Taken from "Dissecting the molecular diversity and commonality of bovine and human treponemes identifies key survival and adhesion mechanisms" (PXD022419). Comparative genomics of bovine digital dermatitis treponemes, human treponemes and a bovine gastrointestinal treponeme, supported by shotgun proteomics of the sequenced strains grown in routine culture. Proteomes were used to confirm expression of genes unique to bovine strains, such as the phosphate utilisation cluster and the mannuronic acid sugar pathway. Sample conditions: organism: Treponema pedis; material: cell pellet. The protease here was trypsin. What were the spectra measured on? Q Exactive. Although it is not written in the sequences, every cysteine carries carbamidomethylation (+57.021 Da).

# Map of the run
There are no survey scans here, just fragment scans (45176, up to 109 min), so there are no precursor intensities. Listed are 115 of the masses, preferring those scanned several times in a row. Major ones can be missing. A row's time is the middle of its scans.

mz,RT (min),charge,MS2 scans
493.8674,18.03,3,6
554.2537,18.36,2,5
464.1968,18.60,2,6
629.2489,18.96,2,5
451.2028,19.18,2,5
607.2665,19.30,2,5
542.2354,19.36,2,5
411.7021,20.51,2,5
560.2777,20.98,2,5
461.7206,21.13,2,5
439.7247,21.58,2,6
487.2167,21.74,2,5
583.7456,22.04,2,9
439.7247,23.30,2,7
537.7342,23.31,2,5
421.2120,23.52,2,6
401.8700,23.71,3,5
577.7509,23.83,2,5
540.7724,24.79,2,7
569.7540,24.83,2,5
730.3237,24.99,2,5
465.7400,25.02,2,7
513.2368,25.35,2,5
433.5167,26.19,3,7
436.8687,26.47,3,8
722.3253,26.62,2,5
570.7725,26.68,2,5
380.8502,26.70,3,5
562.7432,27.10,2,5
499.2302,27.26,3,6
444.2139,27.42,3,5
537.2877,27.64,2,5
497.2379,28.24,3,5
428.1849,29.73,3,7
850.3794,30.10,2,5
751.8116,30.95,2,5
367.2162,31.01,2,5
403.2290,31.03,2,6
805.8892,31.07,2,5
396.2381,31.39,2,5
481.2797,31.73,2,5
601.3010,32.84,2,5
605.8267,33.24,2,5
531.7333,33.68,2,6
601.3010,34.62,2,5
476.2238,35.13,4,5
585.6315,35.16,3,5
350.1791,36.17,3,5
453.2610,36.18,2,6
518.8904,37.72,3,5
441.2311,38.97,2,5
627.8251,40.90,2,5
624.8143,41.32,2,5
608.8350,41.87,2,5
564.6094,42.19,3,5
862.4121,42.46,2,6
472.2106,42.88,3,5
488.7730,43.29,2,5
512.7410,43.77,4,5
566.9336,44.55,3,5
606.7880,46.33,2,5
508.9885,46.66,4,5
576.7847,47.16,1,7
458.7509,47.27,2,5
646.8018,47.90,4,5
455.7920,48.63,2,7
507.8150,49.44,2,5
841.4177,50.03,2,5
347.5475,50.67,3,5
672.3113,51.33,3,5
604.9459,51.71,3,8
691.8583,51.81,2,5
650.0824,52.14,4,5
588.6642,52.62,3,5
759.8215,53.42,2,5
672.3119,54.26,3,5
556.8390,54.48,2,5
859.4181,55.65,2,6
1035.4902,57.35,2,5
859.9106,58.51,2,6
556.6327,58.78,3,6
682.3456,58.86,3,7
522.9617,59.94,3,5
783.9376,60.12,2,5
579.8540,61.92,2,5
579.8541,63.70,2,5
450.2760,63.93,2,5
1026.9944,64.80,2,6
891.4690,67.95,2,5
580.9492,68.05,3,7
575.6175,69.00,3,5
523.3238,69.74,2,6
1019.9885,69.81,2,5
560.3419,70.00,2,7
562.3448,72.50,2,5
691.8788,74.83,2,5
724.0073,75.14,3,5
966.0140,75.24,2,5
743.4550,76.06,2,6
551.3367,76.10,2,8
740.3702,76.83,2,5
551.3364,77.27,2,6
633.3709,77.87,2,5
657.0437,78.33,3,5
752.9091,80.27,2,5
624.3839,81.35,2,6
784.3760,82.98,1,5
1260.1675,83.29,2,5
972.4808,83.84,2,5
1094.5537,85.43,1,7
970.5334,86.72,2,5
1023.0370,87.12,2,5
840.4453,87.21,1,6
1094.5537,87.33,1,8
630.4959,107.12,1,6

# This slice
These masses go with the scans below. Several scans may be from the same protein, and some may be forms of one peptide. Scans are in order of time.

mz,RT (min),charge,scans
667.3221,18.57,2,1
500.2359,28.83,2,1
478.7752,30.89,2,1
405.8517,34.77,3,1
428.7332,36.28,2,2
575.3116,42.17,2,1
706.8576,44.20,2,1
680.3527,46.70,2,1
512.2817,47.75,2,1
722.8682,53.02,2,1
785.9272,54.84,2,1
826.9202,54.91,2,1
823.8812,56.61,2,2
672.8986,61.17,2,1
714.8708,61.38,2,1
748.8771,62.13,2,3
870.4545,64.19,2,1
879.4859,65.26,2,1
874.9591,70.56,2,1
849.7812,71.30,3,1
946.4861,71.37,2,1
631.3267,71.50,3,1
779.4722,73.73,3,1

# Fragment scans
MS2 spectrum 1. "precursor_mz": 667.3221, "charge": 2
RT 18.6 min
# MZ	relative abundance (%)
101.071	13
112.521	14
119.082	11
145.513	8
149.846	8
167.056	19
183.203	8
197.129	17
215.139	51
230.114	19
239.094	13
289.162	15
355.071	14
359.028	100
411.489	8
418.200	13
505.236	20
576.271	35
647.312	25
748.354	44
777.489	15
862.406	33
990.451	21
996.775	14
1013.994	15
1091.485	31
Matched peaks:
| m/z | ion |
|---|---|
| 289.16 | y2 |
| 418.20 | y3 |
| 505.24 | y4 |
| 576.27 | y5 |
| 647.31 | y6 |
| 748.35 | y7 |
| 862.41 | y8 |
| 990.45 | y9 |
| 215.14 | a2 |
| 230.11 | TQ internal |
| 101.07 | immonium Q |
Candidate sequences:
  EITQNTAASENR, 0.99

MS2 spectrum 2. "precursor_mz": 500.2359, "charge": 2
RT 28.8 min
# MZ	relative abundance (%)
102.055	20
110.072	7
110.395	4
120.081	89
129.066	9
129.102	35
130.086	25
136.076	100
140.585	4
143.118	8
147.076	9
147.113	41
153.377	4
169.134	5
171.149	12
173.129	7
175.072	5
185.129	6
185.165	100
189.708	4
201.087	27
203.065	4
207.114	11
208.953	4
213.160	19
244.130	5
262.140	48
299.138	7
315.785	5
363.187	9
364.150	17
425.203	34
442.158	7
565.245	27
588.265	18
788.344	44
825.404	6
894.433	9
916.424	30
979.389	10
Matched peaks:
| m/z | ion |
|---|---|
| 147.11 | y1 |
| 262.14 | y2 |
| 363.19 | y3 |
| 565.25 | y5 |
| 825.40 | y7 |
| 175.07 | b2 |
| 129.10 | y1-18 |
| 130.09 | y1-17 |
| 244.13 | y2-18 |
| 147.08 | a2 |
| 120.08 | immonium F |
Candidate sequences:
  SSFLSDTDK, 0.99

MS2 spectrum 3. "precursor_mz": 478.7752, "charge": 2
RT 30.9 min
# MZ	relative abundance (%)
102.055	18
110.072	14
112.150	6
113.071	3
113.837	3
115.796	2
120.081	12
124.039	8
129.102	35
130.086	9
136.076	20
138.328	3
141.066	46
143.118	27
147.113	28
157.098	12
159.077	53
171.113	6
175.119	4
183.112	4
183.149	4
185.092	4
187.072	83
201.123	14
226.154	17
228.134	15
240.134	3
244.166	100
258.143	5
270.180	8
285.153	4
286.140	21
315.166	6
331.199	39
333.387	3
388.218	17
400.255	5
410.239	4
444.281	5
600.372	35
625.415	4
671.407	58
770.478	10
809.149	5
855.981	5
Matched peaks:
| m/z | ion |
|---|---|
| 147.11 | y1 |
| 244.17 | y2 |
| 331.20 | y3 |
| 444.28 | y4 |
| 600.37 | y6 |
| 671.41 | y7 |
| 770.48 | y8 |
| 187.07 | b2 |
| 286.14 | b3 |
| 129.10 | y1-18 |
| 130.09 | y1-17 |
| 226.15 | y2-18 |
| 159.08 | a2 |
| 258.14 | a3 |
| 143.12 | VA-28 internal |
| 157.10 | GV internal |
| 171.11 | VA internal |
| 183.11 | LS-18 internal |
| 185.09 | SP internal |
| 201.12 | LS internal |
| 228.13 | VAG internal |
| 270.18 | GVL internal |
| 102.06 | immonium E |
Candidate sequences:
  GEVAGVLSPK, 0.99

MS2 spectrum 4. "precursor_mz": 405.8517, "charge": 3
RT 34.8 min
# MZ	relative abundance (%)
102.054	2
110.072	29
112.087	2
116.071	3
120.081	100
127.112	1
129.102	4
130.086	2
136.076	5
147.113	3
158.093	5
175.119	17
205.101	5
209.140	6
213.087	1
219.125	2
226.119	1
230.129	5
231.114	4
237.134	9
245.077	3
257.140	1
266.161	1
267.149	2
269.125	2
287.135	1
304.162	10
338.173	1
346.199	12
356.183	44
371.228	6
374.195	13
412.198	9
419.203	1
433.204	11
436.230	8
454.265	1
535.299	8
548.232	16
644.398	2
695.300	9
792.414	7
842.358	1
Matched peaks: none made
Candidate sequences: not identified

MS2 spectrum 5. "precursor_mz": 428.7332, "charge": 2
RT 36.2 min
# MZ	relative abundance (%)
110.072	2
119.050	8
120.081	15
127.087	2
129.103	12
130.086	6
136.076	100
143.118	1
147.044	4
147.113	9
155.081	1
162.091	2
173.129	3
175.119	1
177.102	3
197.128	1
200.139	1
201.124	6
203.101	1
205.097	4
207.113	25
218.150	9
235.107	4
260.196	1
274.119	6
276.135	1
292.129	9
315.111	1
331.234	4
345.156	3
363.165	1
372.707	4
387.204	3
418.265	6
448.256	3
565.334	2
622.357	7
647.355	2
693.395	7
Matched peaks:
| m/z | ion |
|---|---|
| 147.11 | y1 |
| 218.15 | y2 |
| 331.23 | y3 |
| 418.27 | y4 |
| 565.33 | y5 |
| 622.36 | y6 |
| 693.40 | y7 |
| 235.11 | b2 |
| 292.13 | b3 |
| 129.10 | y1-18 |
| 130.09 | y1-17 |
| 200.14 | y2-18 |
| 201.12 | y2-17 |
| 274.12 | b3-18 |
| 207.11 | a2 |
| 177.10 | GF-28 internal |
| 205.10 | GF internal |
| 276.14 | AGF internal |
| 363.17 | AGFS internal |
| 120.08 | immonium F |
| 136.08 | immonium Y |
Candidate sequences:
  YAGFSLAK, 0.99

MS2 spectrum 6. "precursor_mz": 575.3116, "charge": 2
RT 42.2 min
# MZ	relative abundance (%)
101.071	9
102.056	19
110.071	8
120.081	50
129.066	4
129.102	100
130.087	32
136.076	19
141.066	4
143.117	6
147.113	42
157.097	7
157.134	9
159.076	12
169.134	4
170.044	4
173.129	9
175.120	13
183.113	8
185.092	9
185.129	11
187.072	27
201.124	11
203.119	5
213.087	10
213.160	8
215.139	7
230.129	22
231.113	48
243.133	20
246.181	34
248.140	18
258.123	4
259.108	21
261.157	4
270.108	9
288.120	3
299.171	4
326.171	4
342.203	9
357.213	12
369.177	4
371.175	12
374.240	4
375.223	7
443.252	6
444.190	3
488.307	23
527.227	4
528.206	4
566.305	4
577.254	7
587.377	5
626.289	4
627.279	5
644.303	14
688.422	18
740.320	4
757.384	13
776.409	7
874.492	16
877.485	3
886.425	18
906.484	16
Matched peaks:
| m/z | ion |
|---|---|
| 147.11 | y1 |
| 246.18 | y2 |
| 375.22 | y3 |
| 488.31 | y4 |
| 587.38 | y5 |
| 688.42 | y6 |
| 874.49 | y8 |
| 129.10 | y1-18 |
| 130.09 | y1-17 |
| 357.21 | y3-18 |
| 258.12 | b2-18 |
| 259.11 | b2-17 |
| 444.19 | b4-18 |
| 644.30 | b6-18 |
| 757.38 | b7-18 |
| 886.43 | b8-18 |
| 101.07 | a1 |
| 248.14 | a2 |
| 566.31 | precursor-18^2+ |
| 270.11 | GET-18 internal |
| 288.12 | GET internal |
| 342.20 | VLE internal |
| 443.25 | ETVL internal |
| 102.06 | immonium E |
| 120.08 | immonium F |
Candidate sequences:
  QFGETVLEVK, 0.99

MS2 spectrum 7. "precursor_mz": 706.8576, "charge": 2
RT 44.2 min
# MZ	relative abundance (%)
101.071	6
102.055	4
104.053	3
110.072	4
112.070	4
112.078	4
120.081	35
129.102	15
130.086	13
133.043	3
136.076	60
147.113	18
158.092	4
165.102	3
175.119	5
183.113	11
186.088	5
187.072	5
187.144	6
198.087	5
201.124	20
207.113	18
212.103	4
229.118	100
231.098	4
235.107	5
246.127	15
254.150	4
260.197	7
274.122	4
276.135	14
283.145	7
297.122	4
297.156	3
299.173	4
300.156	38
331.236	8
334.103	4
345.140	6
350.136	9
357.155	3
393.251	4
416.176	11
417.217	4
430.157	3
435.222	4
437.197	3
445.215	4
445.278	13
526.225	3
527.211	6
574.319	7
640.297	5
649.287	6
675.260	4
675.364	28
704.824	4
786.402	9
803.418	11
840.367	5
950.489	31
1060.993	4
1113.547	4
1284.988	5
Matched peaks:
| m/z | ion |
|---|---|
| 147.11 | y1 |
| 260.20 | y2 |
| 331.24 | y3 |
| 445.28 | y4 |
| 574.32 | y5 |
| 675.36 | y6 |
| 803.42 | y7 |
| 950.49 | y8 |
| 1113.55 | y9 |
| 229.12 | b2 |
| 300.16 | b3 |
| 129.10 | y1-18 |
| 130.09 | y1-17 |
| 786.40 | y7-17 |
| 201.12 | a2 |
| 158.09 | NA-28 internal |
| 186.09 | NA internal |
| 187.07 | DA internal |
| 207.11 | AY-28 internal |
| 231.10 | TE internal |
| 235.11 | AY internal |
| 276.14 | FQ internal |
| 299.17 | NAL internal |
| 345.14 | TEN internal |
| 350.14 | DAY internal |
| 416.18 | TENA internal |
| 101.07 | immonium Q |
| 102.06 | immonium E |
| 120.08 | immonium F |
| 136.08 | immonium Y |
Candidate sequences:
  IDAYFQTENALK, 0.99

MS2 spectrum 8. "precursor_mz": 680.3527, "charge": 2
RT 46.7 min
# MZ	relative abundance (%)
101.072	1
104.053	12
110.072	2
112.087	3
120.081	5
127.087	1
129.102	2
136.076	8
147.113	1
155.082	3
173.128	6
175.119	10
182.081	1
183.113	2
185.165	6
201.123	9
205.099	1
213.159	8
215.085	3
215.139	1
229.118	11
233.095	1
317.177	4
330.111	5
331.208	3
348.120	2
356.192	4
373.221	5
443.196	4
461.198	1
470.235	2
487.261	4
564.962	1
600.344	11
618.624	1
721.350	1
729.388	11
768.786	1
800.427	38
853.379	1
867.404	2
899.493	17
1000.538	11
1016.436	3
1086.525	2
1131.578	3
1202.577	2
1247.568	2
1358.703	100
Matched peaks:
| m/z | ion |
|---|---|
| 175.12 | y1 |
| 373.22 | y3 |
| 487.26 | y4 |
| 600.34 | y5 |
| 729.39 | y6 |
| 800.43 | y7 |
| 899.49 | y8 |
| 1000.54 | y9 |
| 1131.58 | y10 |
| 229.12 | b2 |
| 461.20 | b4 |
| 356.19 | y3-17 |
| 470.24 | y4-17 |
| 443.20 | b4-18 |
| 201.12 | a2 |
| 205.10 | MT-28 internal |
| 215.09 | MT-18 internal |
| 233.10 | MT internal |
| 330.11 | DMT-18 internal |
| 348.12 | DMT internal |
| 104.05 | immonium M |
| 112.09 | immonium R-17 |
Candidate sequences:
  LDMTVAEINPTR, 0.99

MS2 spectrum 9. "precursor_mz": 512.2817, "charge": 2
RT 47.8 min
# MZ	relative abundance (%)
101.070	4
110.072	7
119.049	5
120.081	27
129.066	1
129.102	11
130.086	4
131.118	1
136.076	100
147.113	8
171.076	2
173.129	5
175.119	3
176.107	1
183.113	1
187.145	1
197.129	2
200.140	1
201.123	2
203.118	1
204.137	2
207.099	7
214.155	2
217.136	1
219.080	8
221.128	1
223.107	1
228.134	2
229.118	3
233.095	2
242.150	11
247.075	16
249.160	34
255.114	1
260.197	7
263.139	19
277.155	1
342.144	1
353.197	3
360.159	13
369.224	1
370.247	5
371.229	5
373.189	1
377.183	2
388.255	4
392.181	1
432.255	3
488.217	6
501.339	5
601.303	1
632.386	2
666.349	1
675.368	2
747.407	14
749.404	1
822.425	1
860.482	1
Matched peaks:
| m/z | ion |
|---|---|
| 147.11 | y1 |
| 260.20 | y2 |
| 388.26 | y3 |
| 501.34 | y4 |
| 632.39 | y5 |
| 747.41 | y6 |
| 860.48 | y7 |
| 277.16 | b2 |
| 392.18 | b3 |
| 129.10 | y1-18 |
| 130.09 | y1-17 |
| 370.25 | y3-18 |
| 371.23 | y3-17 |
| 249.16 | a2 |
| 201.12 | ID-28 internal |
| 214.16 | LQ-28 internal |
| 219.08 | DM-28 internal |
| 229.12 | ID internal |
| 242.15 | LQ internal |
| 247.08 | DM internal |
| 360.16 | IDM internal |
| 373.19 | MLQ internal |
| 488.22 | DMLQ internal |
| 101.07 | immonium Q |
| 136.08 | immonium Y |
Candidate sequences:
  YIDMLQIK, 0.99

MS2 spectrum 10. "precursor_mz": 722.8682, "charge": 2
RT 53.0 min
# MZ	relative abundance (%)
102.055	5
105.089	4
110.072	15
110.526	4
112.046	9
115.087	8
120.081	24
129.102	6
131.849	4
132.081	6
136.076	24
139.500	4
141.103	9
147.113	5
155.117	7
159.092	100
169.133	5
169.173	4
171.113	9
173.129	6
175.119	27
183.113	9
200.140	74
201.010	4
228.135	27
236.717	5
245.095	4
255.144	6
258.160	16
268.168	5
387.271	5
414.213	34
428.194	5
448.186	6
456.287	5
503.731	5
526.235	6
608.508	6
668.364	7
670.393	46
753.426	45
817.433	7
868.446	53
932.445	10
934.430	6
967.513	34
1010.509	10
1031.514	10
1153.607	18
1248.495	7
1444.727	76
Matched peaks:
| m/z | ion |
|---|---|
| 175.12 | y1 |
| 387.27 | y3 |
| 670.39 | y6 |
| 817.43 | y7 |
| 932.45 | y8 |
| 1031.51 | y9 |
| 228.14 | b2 |
| 414.21 | b3 |
| 753.43 | y7-64 |
| 1153.61 | y10-64 |
| 200.14 | a2 |
| 1444.73 | precursor |
| 245.10 | M[Oxidation]P internal |
| 102.06 | immonium E |
| 159.09 | immonium W |
Candidate sequences:
  NLWVDM[Oxidation]PGELVR, 0.99

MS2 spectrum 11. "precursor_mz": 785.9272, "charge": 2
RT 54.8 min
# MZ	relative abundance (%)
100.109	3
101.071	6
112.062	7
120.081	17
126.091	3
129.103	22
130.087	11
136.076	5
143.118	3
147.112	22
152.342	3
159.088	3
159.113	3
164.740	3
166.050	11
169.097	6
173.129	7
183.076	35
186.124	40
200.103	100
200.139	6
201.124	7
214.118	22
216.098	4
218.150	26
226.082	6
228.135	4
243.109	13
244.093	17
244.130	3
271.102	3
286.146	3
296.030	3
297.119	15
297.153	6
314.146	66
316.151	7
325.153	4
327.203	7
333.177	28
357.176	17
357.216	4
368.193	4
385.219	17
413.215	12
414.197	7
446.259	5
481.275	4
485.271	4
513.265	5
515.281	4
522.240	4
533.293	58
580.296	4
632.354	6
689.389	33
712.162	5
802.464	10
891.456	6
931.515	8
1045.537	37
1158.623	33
Matched peaks:
| m/z | ion |
|---|---|
| 147.11 | y1 |
| 218.15 | y2 |
| 333.18 | y3 |
| 446.26 | y4 |
| 533.29 | y5 |
| 632.35 | y6 |
| 689.39 | y7 |
| 802.46 | y8 |
| 931.52 | y9 |
| 1045.54 | y10 |
| 1158.62 | y11 |
| 200.10 | b2 |
| 314.15 | b3 |
| 413.22 | b4 |
| 129.10 | y1-18 |
| 130.09 | y1-17 |
| 200.14 | y2-18 |
| 201.12 | y2-17 |
| 316.15 | y3-17 |
| 515.28 | y5-18 |
| 183.08 | b2-17 |
| 297.12 | b3-17 |
| 286.15 | a3 |
| 385.22 | a4 |
| 186.12 | NV-28 internal |
| 214.12 | NV internal |
| 216.10 | NE-28 internal |
| 226.08 | NE-18 internal |
| 228.14 | LN internal |
| 243.11 | QN internal |
| 244.09 | NE internal |
| 244.13 | GVS internal |
| 327.20 | NVL internal |
| 357.18 | LNE internal |
| 357.22 | LGVS internal |
| 414.20 | NELG internal |
| 101.07 | immonium Q |
Candidate sequences:
  AQNVLNELGVSIDAK, 0.99

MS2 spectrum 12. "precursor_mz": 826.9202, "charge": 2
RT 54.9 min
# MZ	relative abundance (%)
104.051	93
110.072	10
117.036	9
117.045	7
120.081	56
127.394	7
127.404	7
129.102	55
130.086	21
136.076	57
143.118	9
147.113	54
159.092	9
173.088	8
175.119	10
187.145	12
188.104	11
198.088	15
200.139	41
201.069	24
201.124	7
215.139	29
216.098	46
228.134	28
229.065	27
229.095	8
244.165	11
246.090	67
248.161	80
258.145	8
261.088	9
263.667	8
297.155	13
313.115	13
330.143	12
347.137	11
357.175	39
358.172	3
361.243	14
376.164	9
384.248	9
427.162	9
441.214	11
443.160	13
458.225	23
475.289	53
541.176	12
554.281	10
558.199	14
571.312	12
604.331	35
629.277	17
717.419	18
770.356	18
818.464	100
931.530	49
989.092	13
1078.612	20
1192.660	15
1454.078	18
Matched peaks:
| m/z | ion |
|---|---|
| 147.11 | y1 |
| 248.16 | y2 |
| 361.24 | y3 |
| 475.29 | y4 |
| 604.33 | y5 |
| 717.42 | y6 |
| 818.46 | y7 |
| 931.53 | y8 |
| 1078.61 | y9 |
| 1192.66 | y10 |
| 246.09 | b2 |
| 347.14 | b3 |
| 129.10 | y1-18 |
| 130.09 | y1-17 |
| 229.07 | b2-17 |
| 558.20 | b5-17 |
| 187.15 | LT-28 internal |
| 188.10 | NT-28 internal |
| 198.09 | NT-18 internal |
| 200.14 | NI-28 internal |
| 215.14 | LT internal |
| 216.10 | NT internal |
| 228.13 | NI internal |
| 229.10 | NN internal |
| 330.14 | NTN internal |
| 357.18 | LEN internal |
| 376.16 | NNF internal |
| 458.23 | TLEN internal |
| 104.05 | immonium M |
| 120.08 | immonium F |
Candidate sequences:
  MNTNNFLTLENITK, 0.99

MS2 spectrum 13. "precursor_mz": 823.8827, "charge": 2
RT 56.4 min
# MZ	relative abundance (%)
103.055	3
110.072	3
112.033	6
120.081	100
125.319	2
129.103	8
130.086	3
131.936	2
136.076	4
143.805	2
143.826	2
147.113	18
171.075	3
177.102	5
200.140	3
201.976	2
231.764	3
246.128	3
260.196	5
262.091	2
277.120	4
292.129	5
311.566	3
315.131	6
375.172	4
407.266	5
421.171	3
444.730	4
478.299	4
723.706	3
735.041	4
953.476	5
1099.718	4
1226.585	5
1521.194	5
Matched peaks:
| m/z | ion |
|---|---|
| 147.11 | y1 |
| 260.20 | y2 |
| 407.27 | y3 |
| 478.30 | y4 |
| 953.48 | y8 |
| 1226.59 | y10 |
| 292.13 | b3 |
| 421.17 | b4 |
| 129.10 | y1-18 |
| 130.09 | y1-17 |
| 277.12 | FE internal |
| 315.13 | NEA internal |
| 375.17 | CLT internal |
| 120.08 | immonium F |
Candidate sequences:
  SGFECLTMNEAFIK, 0.99

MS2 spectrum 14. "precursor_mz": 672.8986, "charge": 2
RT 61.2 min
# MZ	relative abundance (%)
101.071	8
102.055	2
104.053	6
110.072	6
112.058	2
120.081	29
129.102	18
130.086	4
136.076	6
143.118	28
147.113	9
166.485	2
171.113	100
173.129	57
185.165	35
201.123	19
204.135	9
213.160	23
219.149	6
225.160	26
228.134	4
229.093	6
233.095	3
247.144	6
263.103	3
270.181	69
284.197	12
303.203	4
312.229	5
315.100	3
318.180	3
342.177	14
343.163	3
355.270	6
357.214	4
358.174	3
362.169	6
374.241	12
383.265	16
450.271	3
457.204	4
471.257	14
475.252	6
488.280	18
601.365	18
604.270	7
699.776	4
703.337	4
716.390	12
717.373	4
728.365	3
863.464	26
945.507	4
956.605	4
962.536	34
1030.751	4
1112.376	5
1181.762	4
Matched peaks:
| m/z | ion |
|---|---|
| 147.11 | y1 |
| 374.24 | y3 |
| 488.28 | y4 |
| 601.37 | y5 |
| 716.39 | y6 |
| 863.46 | y7 |
| 962.54 | y8 |
| 171.11 | b2 |
| 270.18 | b3 |
| 383.27 | b4 |
| 129.10 | y1-18 |
| 130.09 | y1-17 |
| 357.21 | y3-17 |
| 471.26 | y4-17 |
| 945.51 | y8-17 |
| 143.12 | a2 |
| 355.27 | a4 |
| 185.17 | VI-28 internal |
| 213.16 | VI internal |
| 219.15 | VF-28 internal |
| 228.13 | IN internal |
| 229.09 | NN internal |
| 247.14 | VF internal |
| 263.10 | FD internal |
| 284.20 | AVI internal |
| 312.23 | VIV internal |
| 342.18 | INN internal |
| 343.16 | DIN internal |
| 362.17 | VFD internal |
| 457.20 | DINN internal |
| 475.25 | IVFD internal |
| 120.08 | immonium F |
Candidate sequences:
  VAVIVFDINNLK, 0.99

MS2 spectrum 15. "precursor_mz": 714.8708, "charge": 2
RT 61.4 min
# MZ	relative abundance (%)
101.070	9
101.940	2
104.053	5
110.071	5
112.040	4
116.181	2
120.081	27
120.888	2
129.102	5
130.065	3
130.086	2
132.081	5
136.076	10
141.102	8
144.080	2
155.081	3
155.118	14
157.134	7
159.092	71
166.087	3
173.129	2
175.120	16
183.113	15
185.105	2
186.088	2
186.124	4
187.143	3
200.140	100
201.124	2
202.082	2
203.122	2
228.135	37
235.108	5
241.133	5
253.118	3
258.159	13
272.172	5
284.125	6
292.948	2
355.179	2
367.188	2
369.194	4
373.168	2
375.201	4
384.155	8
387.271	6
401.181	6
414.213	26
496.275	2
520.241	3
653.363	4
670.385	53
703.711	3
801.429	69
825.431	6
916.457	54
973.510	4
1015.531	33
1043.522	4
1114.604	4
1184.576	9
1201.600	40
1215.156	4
Compared with scan 10, the neutral mass is about 15.99 Da lighter. Shared peaks include that scan's b2, b3, y1, y3 and y6. Shifted by that mass: scan 10's y7 to 801.43, y8 to 916.46, y9 to 1015.53.
Matched peaks:
| m/z | ion |
|---|---|
| 175.12 | y1 |
| 387.27 | y3 |
| 670.39 | y6 |
| 801.43 | y7 |
| 916.46 | y8 |
| 1015.53 | y9 |
| 1201.60 | y10 |
| 228.14 | b2 |
| 414.21 | b3 |
| 653.36 | y6-17 |
| 1184.58 | y10-17 |
| 200.14 | a2 |
| 155.08 | PG internal |
| 284.13 | PGE internal |
| 401.18 | WVD internal |
| 496.28 | PGELV internal |
| 104.05 | immonium M |
| 159.09 | immonium W |
Candidate sequences:
  NLWVDMPGELVR, 0.99

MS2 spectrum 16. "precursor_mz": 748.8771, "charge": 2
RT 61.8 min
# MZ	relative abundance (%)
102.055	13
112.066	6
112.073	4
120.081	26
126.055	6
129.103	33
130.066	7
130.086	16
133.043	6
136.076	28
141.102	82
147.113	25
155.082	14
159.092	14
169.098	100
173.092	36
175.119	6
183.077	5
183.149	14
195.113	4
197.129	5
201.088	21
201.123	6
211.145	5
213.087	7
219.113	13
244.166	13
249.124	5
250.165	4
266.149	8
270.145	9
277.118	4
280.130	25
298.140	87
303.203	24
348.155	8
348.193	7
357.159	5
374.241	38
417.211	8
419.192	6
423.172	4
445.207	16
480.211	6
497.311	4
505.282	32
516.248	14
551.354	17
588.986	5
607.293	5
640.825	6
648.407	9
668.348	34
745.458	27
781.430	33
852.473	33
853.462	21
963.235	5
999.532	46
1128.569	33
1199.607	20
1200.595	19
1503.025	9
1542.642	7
Matched peaks:
| m/z | ion |
|---|---|
| 147.11 | y1 |
| 303.20 | y3 |
| 374.24 | y4 |
| 505.28 | y5 |
| 668.35 | y6 |
| 781.43 | y7 |
| 852.47 | y8 |
| 999.53 | y9 |
| 1128.57 | y10 |
| 1199.61 | y11 |
| 201.09 | b2 |
| 298.14 | b3 |
| 129.10 | y1-18 |
| 130.09 | y1-17 |
| 183.08 | b2-18 |
| 280.13 | b3-18 |
| 480.21 | b5-18 |
| 102.06 | a1 |
| 173.09 | a2 |
| 270.15 | a3 |
| 141.10 | AP-28 internal |
| 169.10 | AP internal |
| 219.11 | FA internal |
| 249.12 | EF-28 internal |
| 277.12 | EF internal |
| 348.16 | AEF internal |
| 348.19 | ALY internal |
| 419.19 | AEFA internal |
| 423.17 | YMAG internal |
| 445.21 | PAEF internal |
| 516.25 | PAEFA internal |
| 120.08 | immonium F |
| 136.08 | immonium Y |
Candidate sequences:
  EAPAEFALYMAGVK, 0.99

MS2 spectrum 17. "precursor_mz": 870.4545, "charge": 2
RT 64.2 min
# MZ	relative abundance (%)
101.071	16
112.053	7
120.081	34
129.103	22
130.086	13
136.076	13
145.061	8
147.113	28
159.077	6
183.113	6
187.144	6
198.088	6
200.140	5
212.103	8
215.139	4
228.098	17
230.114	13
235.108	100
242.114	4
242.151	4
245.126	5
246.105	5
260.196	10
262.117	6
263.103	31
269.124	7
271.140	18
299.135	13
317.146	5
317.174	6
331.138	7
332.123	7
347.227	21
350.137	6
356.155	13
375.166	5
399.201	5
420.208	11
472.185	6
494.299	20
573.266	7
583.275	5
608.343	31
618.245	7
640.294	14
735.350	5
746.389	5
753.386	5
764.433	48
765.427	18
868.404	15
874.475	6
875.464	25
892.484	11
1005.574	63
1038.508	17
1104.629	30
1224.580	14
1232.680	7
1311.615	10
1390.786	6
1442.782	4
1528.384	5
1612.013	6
Matched peaks:
| m/z | ion |
|---|---|
| 147.11 | y1 |
| 260.20 | y2 |
| 347.23 | y3 |
| 494.30 | y4 |
| 608.34 | y5 |
| 764.43 | y7 |
| 892.48 | y8 |
| 1005.57 | y9 |
| 1104.63 | y10 |
| 1232.68 | y11 |
| 1390.79 | y13 |
| 263.10 | b2 |
| 350.14 | b3 |
| 129.10 | y1-18 |
| 130.09 | y1-17 |
| 874.48 | y8-18 |
| 875.46 | y8-17 |
| 332.12 | b3-18 |
| 618.25 | b6-18 |
| 235.11 | a2 |
| 159.08 | GT internal |
| 212.10 | TQ-18 internal |
| 230.11 | TQ internal |
| 242.15 | LQ internal |
| 262.12 | NF internal |
| 271.14 | GVN internal |
| 399.20 | QGVN internal |
| 101.07 | immonium Q |
| 120.08 | immonium F |
Candidate sequences:
  DFSGTQVLQGVNFSLK, 0.99
Another precursor seems to contribute: GSATLSWGIDLGYGTDK, 2+, precursor 870.93. Ions: b2 145.06, b4 317.15, y4 420.21, y5 583.28, y6 640.29, y8 868.40, y10 1038.51, y12 1311.62

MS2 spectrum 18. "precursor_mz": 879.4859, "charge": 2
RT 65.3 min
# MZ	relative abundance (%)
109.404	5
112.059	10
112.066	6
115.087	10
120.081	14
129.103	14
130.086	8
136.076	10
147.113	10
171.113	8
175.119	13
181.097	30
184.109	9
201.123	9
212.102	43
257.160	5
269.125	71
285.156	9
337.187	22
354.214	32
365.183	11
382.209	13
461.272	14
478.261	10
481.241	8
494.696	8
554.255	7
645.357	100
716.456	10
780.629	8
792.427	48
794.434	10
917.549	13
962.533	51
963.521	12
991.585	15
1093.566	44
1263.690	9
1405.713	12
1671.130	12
Matched peaks:
| m/z | ion |
|---|---|
| 147.11 | y1 |
| 461.27 | y5 |
| 645.36 | y7 |
| 792.43 | y8 |
| 962.53 | y10 |
| 1093.57 | y11 |
| 1263.69 | y13 |
| 794.43 | y16^2+ |
| 171.11 | b2 |
| 129.10 | y1-18 |
| 130.09 | y1-17 |
| 478.26 | b5-17 |
| 184.11 | PN-28 internal |
| 201.12 | TV internal |
| 212.10 | PN internal |
| 269.13 | PNG internal |
| 285.16 | NGI internal |
| 382.21 | GIPN internal |
| 120.08 | immonium F |
Candidate sequences:
  IGIPNGIMGIFPSGGTVK, 0.90

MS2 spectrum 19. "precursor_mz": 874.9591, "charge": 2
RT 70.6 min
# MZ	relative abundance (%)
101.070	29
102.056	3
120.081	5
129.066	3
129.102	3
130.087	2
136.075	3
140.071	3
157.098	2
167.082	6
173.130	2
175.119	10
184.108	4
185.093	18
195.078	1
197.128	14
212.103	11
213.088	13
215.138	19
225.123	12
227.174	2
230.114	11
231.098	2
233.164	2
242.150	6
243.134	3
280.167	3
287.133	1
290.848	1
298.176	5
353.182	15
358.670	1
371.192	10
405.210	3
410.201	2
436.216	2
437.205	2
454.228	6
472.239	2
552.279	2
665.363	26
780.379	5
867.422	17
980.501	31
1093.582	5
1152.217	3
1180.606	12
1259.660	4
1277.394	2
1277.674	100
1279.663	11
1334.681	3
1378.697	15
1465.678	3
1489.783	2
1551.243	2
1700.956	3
Matched peaks:
| m/z | ion |
|---|---|
| 175.12 | y1 |
| 405.21 | y3 |
| 552.28 | y4 |
| 665.36 | y5 |
| 780.38 | y6 |
| 867.42 | y7 |
| 980.50 | y8 |
| 1093.58 | y9 |
| 1180.61 | y10 |
| 1277.67 | y11 |
| 243.13 | b2 |
| 371.19 | b3 |
| 472.24 | b4 |
| 287.13 | y2-17 |
| 1259.66 | y11-18 |
| 225.12 | b2-18 |
| 353.18 | b3-18 |
| 454.23 | b4-18 |
| 102.06 | a1 |
| 215.14 | a2 |
| 157.10 | PS-28 internal |
| 167.08 | PS-18 internal |
| 185.09 | PS internal |
| 212.10 | QT-18 internal |
| 213.09 | TE-18 internal |
| 227.17 | IL internal |
| 230.11 | QT internal |
| 231.10 | TE internal |
| 242.15 | LQ internal |
| 280.17 | PSI-18 internal |
| 298.18 | PSI internal |
| 101.07 | immonium Q |
| 120.08 | immonium F |
Candidate sequences:
  ELQTPSILSDLFTER, 0.99

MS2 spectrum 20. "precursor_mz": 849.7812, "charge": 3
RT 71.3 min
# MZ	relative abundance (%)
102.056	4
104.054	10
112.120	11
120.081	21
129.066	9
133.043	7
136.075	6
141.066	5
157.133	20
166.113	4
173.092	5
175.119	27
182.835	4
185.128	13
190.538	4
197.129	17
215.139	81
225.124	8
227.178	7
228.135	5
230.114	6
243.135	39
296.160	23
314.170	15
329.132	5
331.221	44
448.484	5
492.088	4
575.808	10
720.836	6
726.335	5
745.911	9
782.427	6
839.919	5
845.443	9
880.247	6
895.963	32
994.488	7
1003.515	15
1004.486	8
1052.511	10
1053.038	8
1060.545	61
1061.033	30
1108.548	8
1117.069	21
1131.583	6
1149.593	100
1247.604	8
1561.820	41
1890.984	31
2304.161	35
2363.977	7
Matched peaks:
| m/z | ion |
|---|---|
| 175.12 | y1 |
| 331.22 | y2 |
| 166.11 | y2^2+ |
| 1149.59 | y10 |
| 745.91 | y13^2+ |
| 1561.82 | y14 |
| 845.44 | y15^2+ |
| 895.96 | y16^2+ |
| 1003.52 | y18^2+ |
| 1060.55 | y19^2+ |
| 1117.07 | y20^2+ |
| 2304.16 | y21 |
| 243.14 | b2 |
| 314.17 | b3 |
| 1131.58 | y10-18 |
| 1247.60 | y11-17 |
| 1108.55 | y20-17^2+ |
| 225.12 | b2-18 |
| 296.16 | b3-18 |
| 102.06 | a1 |
| 215.14 | a2 |
| 157.13 | IA-28 internal |
| 185.13 | IA internal |
| 228.14 | LN internal |
| 230.11 | TQ internal |
| 120.08 | immonium F |
Candidate sequences:
  EIALNNTTQALLDGLAFVSEDRR via the M+1 peak, 0.99

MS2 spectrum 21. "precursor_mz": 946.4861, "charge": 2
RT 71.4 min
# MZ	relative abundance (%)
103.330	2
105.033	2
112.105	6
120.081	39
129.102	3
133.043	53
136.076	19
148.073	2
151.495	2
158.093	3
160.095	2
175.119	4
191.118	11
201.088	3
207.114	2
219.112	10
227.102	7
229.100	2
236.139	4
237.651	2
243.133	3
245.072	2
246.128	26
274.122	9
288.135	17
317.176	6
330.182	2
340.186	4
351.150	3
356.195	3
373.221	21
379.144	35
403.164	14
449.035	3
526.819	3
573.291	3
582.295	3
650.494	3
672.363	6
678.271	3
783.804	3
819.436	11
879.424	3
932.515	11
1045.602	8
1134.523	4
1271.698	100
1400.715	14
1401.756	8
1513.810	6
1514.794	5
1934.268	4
Matched peaks:
| m/z | ion |
|---|---|
| 175.12 | y1 |
| 373.22 | y3 |
| 573.29 | y5 |
| 672.36 | y6 |
| 819.44 | y7 |
| 932.52 | y8 |
| 1045.60 | y9 |
| 1271.70 | y11 |
| 1400.72 | y12 |
| 1513.81 | y13 |
| 219.11 | b2 |
| 379.14 | b3 |
| 158.09 | y1-17 |
| 356.20 | y3-17 |
| 191.12 | a2 |
| 351.15 | a3 |
| 201.09 | AE internal |
| 227.10 | EP internal |
| 243.13 | LE internal |
| 246.13 | CL-28 internal |
| 274.12 | CL internal |
| 340.19 | LEP internal |
| 403.16 | CLE internal |
| 120.08 | immonium F |
| 133.04 | immonium C(cam) |
Candidate sequences:
  AFCLEPELLFVAEPTR, 0.99

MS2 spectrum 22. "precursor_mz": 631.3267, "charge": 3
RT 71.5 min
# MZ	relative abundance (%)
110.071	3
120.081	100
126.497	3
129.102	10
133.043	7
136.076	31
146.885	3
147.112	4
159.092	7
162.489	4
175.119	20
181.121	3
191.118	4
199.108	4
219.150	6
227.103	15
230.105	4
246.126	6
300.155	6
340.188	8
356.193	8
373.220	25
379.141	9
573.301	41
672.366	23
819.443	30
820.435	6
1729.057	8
The same neutral mass as scan 21, in a different charge state and at about the same time. The peaks in common include scan 21's b3, y1, y3, y5, y6 and y7.
Matched peaks:
| m/z | ion |
|---|---|
| 175.12 | y1 |
| 373.22 | y3 |
| 573.30 | y5 |
| 672.37 | y6 |
| 819.44 | y7 |
| 379.14 | b3 |
| 356.19 | y3-17 |
| 191.12 | a2 |
| 199.11 | PT internal |
| 227.10 | EP internal |
| 300.16 | VAE internal |
| 340.19 | LEP internal |
| 120.08 | immonium F |
| 133.04 | immonium C(cam) |
Candidate sequences:
  AFCLEPELLFVAEPTR, 0.90

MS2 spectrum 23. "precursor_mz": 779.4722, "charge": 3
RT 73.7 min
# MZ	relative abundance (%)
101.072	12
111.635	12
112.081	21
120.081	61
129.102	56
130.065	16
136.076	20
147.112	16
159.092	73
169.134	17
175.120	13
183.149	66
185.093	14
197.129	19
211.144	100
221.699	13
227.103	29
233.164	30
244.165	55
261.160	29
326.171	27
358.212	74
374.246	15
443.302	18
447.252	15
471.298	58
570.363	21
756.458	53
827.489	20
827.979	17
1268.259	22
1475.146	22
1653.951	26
Matched peaks:
| m/z | ion |
|---|---|
| 147.11 | y1 |
| 447.25 | y4 |
| 756.46 | y7 |
| 1653.95 | y15 |
| 827.49 | y15^2+ |
| 211.14 | b2 |
| 471.30 | b4 |
| 129.10 | y1-18 |
| 358.21 | y3-18 |
| 183.15 | a2 |
| 443.30 | a4 |
| 169.13 | VP-28 internal |
| 185.09 | PS internal |
| 197.13 | VP internal |
| 227.10 | PE internal |
| 233.16 | LF-28 internal |
| 261.16 | LF internal |
| 326.17 | PEV internal |
| 374.25 | LFL internal |
| 570.36 | PLFLV internal |
| 101.07 | immonium Q |
| 120.08 | immonium F |
Candidate sequences:
  IPLFLVPSPEVFIKPVIAQTK, 0.90

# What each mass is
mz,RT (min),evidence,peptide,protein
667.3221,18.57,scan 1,EITQNTAASENR,Monosaccharide-transporting ATPase (S5ZQL0)
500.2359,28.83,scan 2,SSFLSDTDK,Diguanylate cyclase (S6A295)
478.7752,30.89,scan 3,GEVAGVLSPK,Monosaccharide-transporting ATPase (S5ZQL0)
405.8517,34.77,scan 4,no label,-
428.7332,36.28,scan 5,YAGFSLAK,"tRNA synthetase, class II (S5ZK22)"
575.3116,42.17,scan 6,QFGETVLEVK,Monosaccharide-transporting ATPase (S5ZQL0)
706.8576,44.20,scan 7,IDAYFQTENALK,"tRNA synthetase, class II (S5ZK22)"
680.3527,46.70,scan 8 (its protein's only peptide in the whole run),LDMTVAEINPTR,Uncharacterized protein (S6A8T8) (rests on one peptide)
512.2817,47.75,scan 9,YIDMLQIK,Monosaccharide-transporting ATPase (S5ZQL0)
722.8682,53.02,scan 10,NLWVDM[Oxidation]PGELVR,Monosaccharide-transporting ATPase (S5ZQL0)
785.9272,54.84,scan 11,AQNVLNELGVSIDAK,Monosaccharide-transporting ATPase (S5ZQL0)
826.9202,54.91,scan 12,MNTNNFLTLENITK,Monosaccharide-transporting ATPase (S5ZQL0)
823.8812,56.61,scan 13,SGFECLTMNEAFIK,"tRNA synthetase, class II (S5ZK22)"
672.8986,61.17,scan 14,VAVIVFDINNLK,Diguanylate cyclase (S6A295)
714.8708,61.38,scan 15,NLWVDMPGELVR,Monosaccharide-transporting ATPase (S5ZQL0)
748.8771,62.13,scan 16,EAPAEFALYMAGVK,Monosaccharide-transporting ATPase (S5ZQL0)
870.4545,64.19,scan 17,DFSGTQVLQGVNFSLK,Monosaccharide-transporting ATPase (S5ZQL0)
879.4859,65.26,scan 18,IGIPNGIMGIFPSGGTVK,Monosaccharide-transporting ATPase (S5ZQL0)
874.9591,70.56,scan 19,ELQTPSILSDLFTER,Monosaccharide-transporting ATPase (S5ZQL0)
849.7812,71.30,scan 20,EIALNNTTQALLDGLAFVSEDRR via the M+1 peak,Monosaccharide-transporting ATPase (S5ZQL0)
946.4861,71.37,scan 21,AFCLEPELLFVAEPTR,Monosaccharide-transporting ATPase (S5ZQL0)
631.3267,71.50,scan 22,AFCLEPELLFVAEPTR,Monosaccharide-transporting ATPase (S5ZQL0)
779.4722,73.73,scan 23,IPLFLVPSPEVFIKPVIAQTK,"tRNA synthetase, class II (S5ZK22)"

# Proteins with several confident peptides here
- Scans 1, 3, 6, 9, 10, 11, 12, 15, 16, 17, 18, 19, 20, 21 and 22: 13 peptides of Monosaccharide-transporting ATPase (TPE_2480, S5ZQL0, Treponema pedis). These scans cover residues 13-42, 124-138, 151-165, 271-304, 327-344, 349-371, 420-427, 451-466 and 514-537 of its 537 residues.
- Scans 2 and 14: 2 peptides of Diguanylate cyclase (TPE_2716, S6A295, Treponema pedis). These scans cover residues 401-409 and 416-427 of its 544 residues.
- Scans 5, 7, 13 and 23: 4 peptides of tRNA synthetase, class II (TPE_0416, S5ZK22, Treponema pedis). These scans cover residues 59-79, 149-170 and 277-288 of its 336 residues.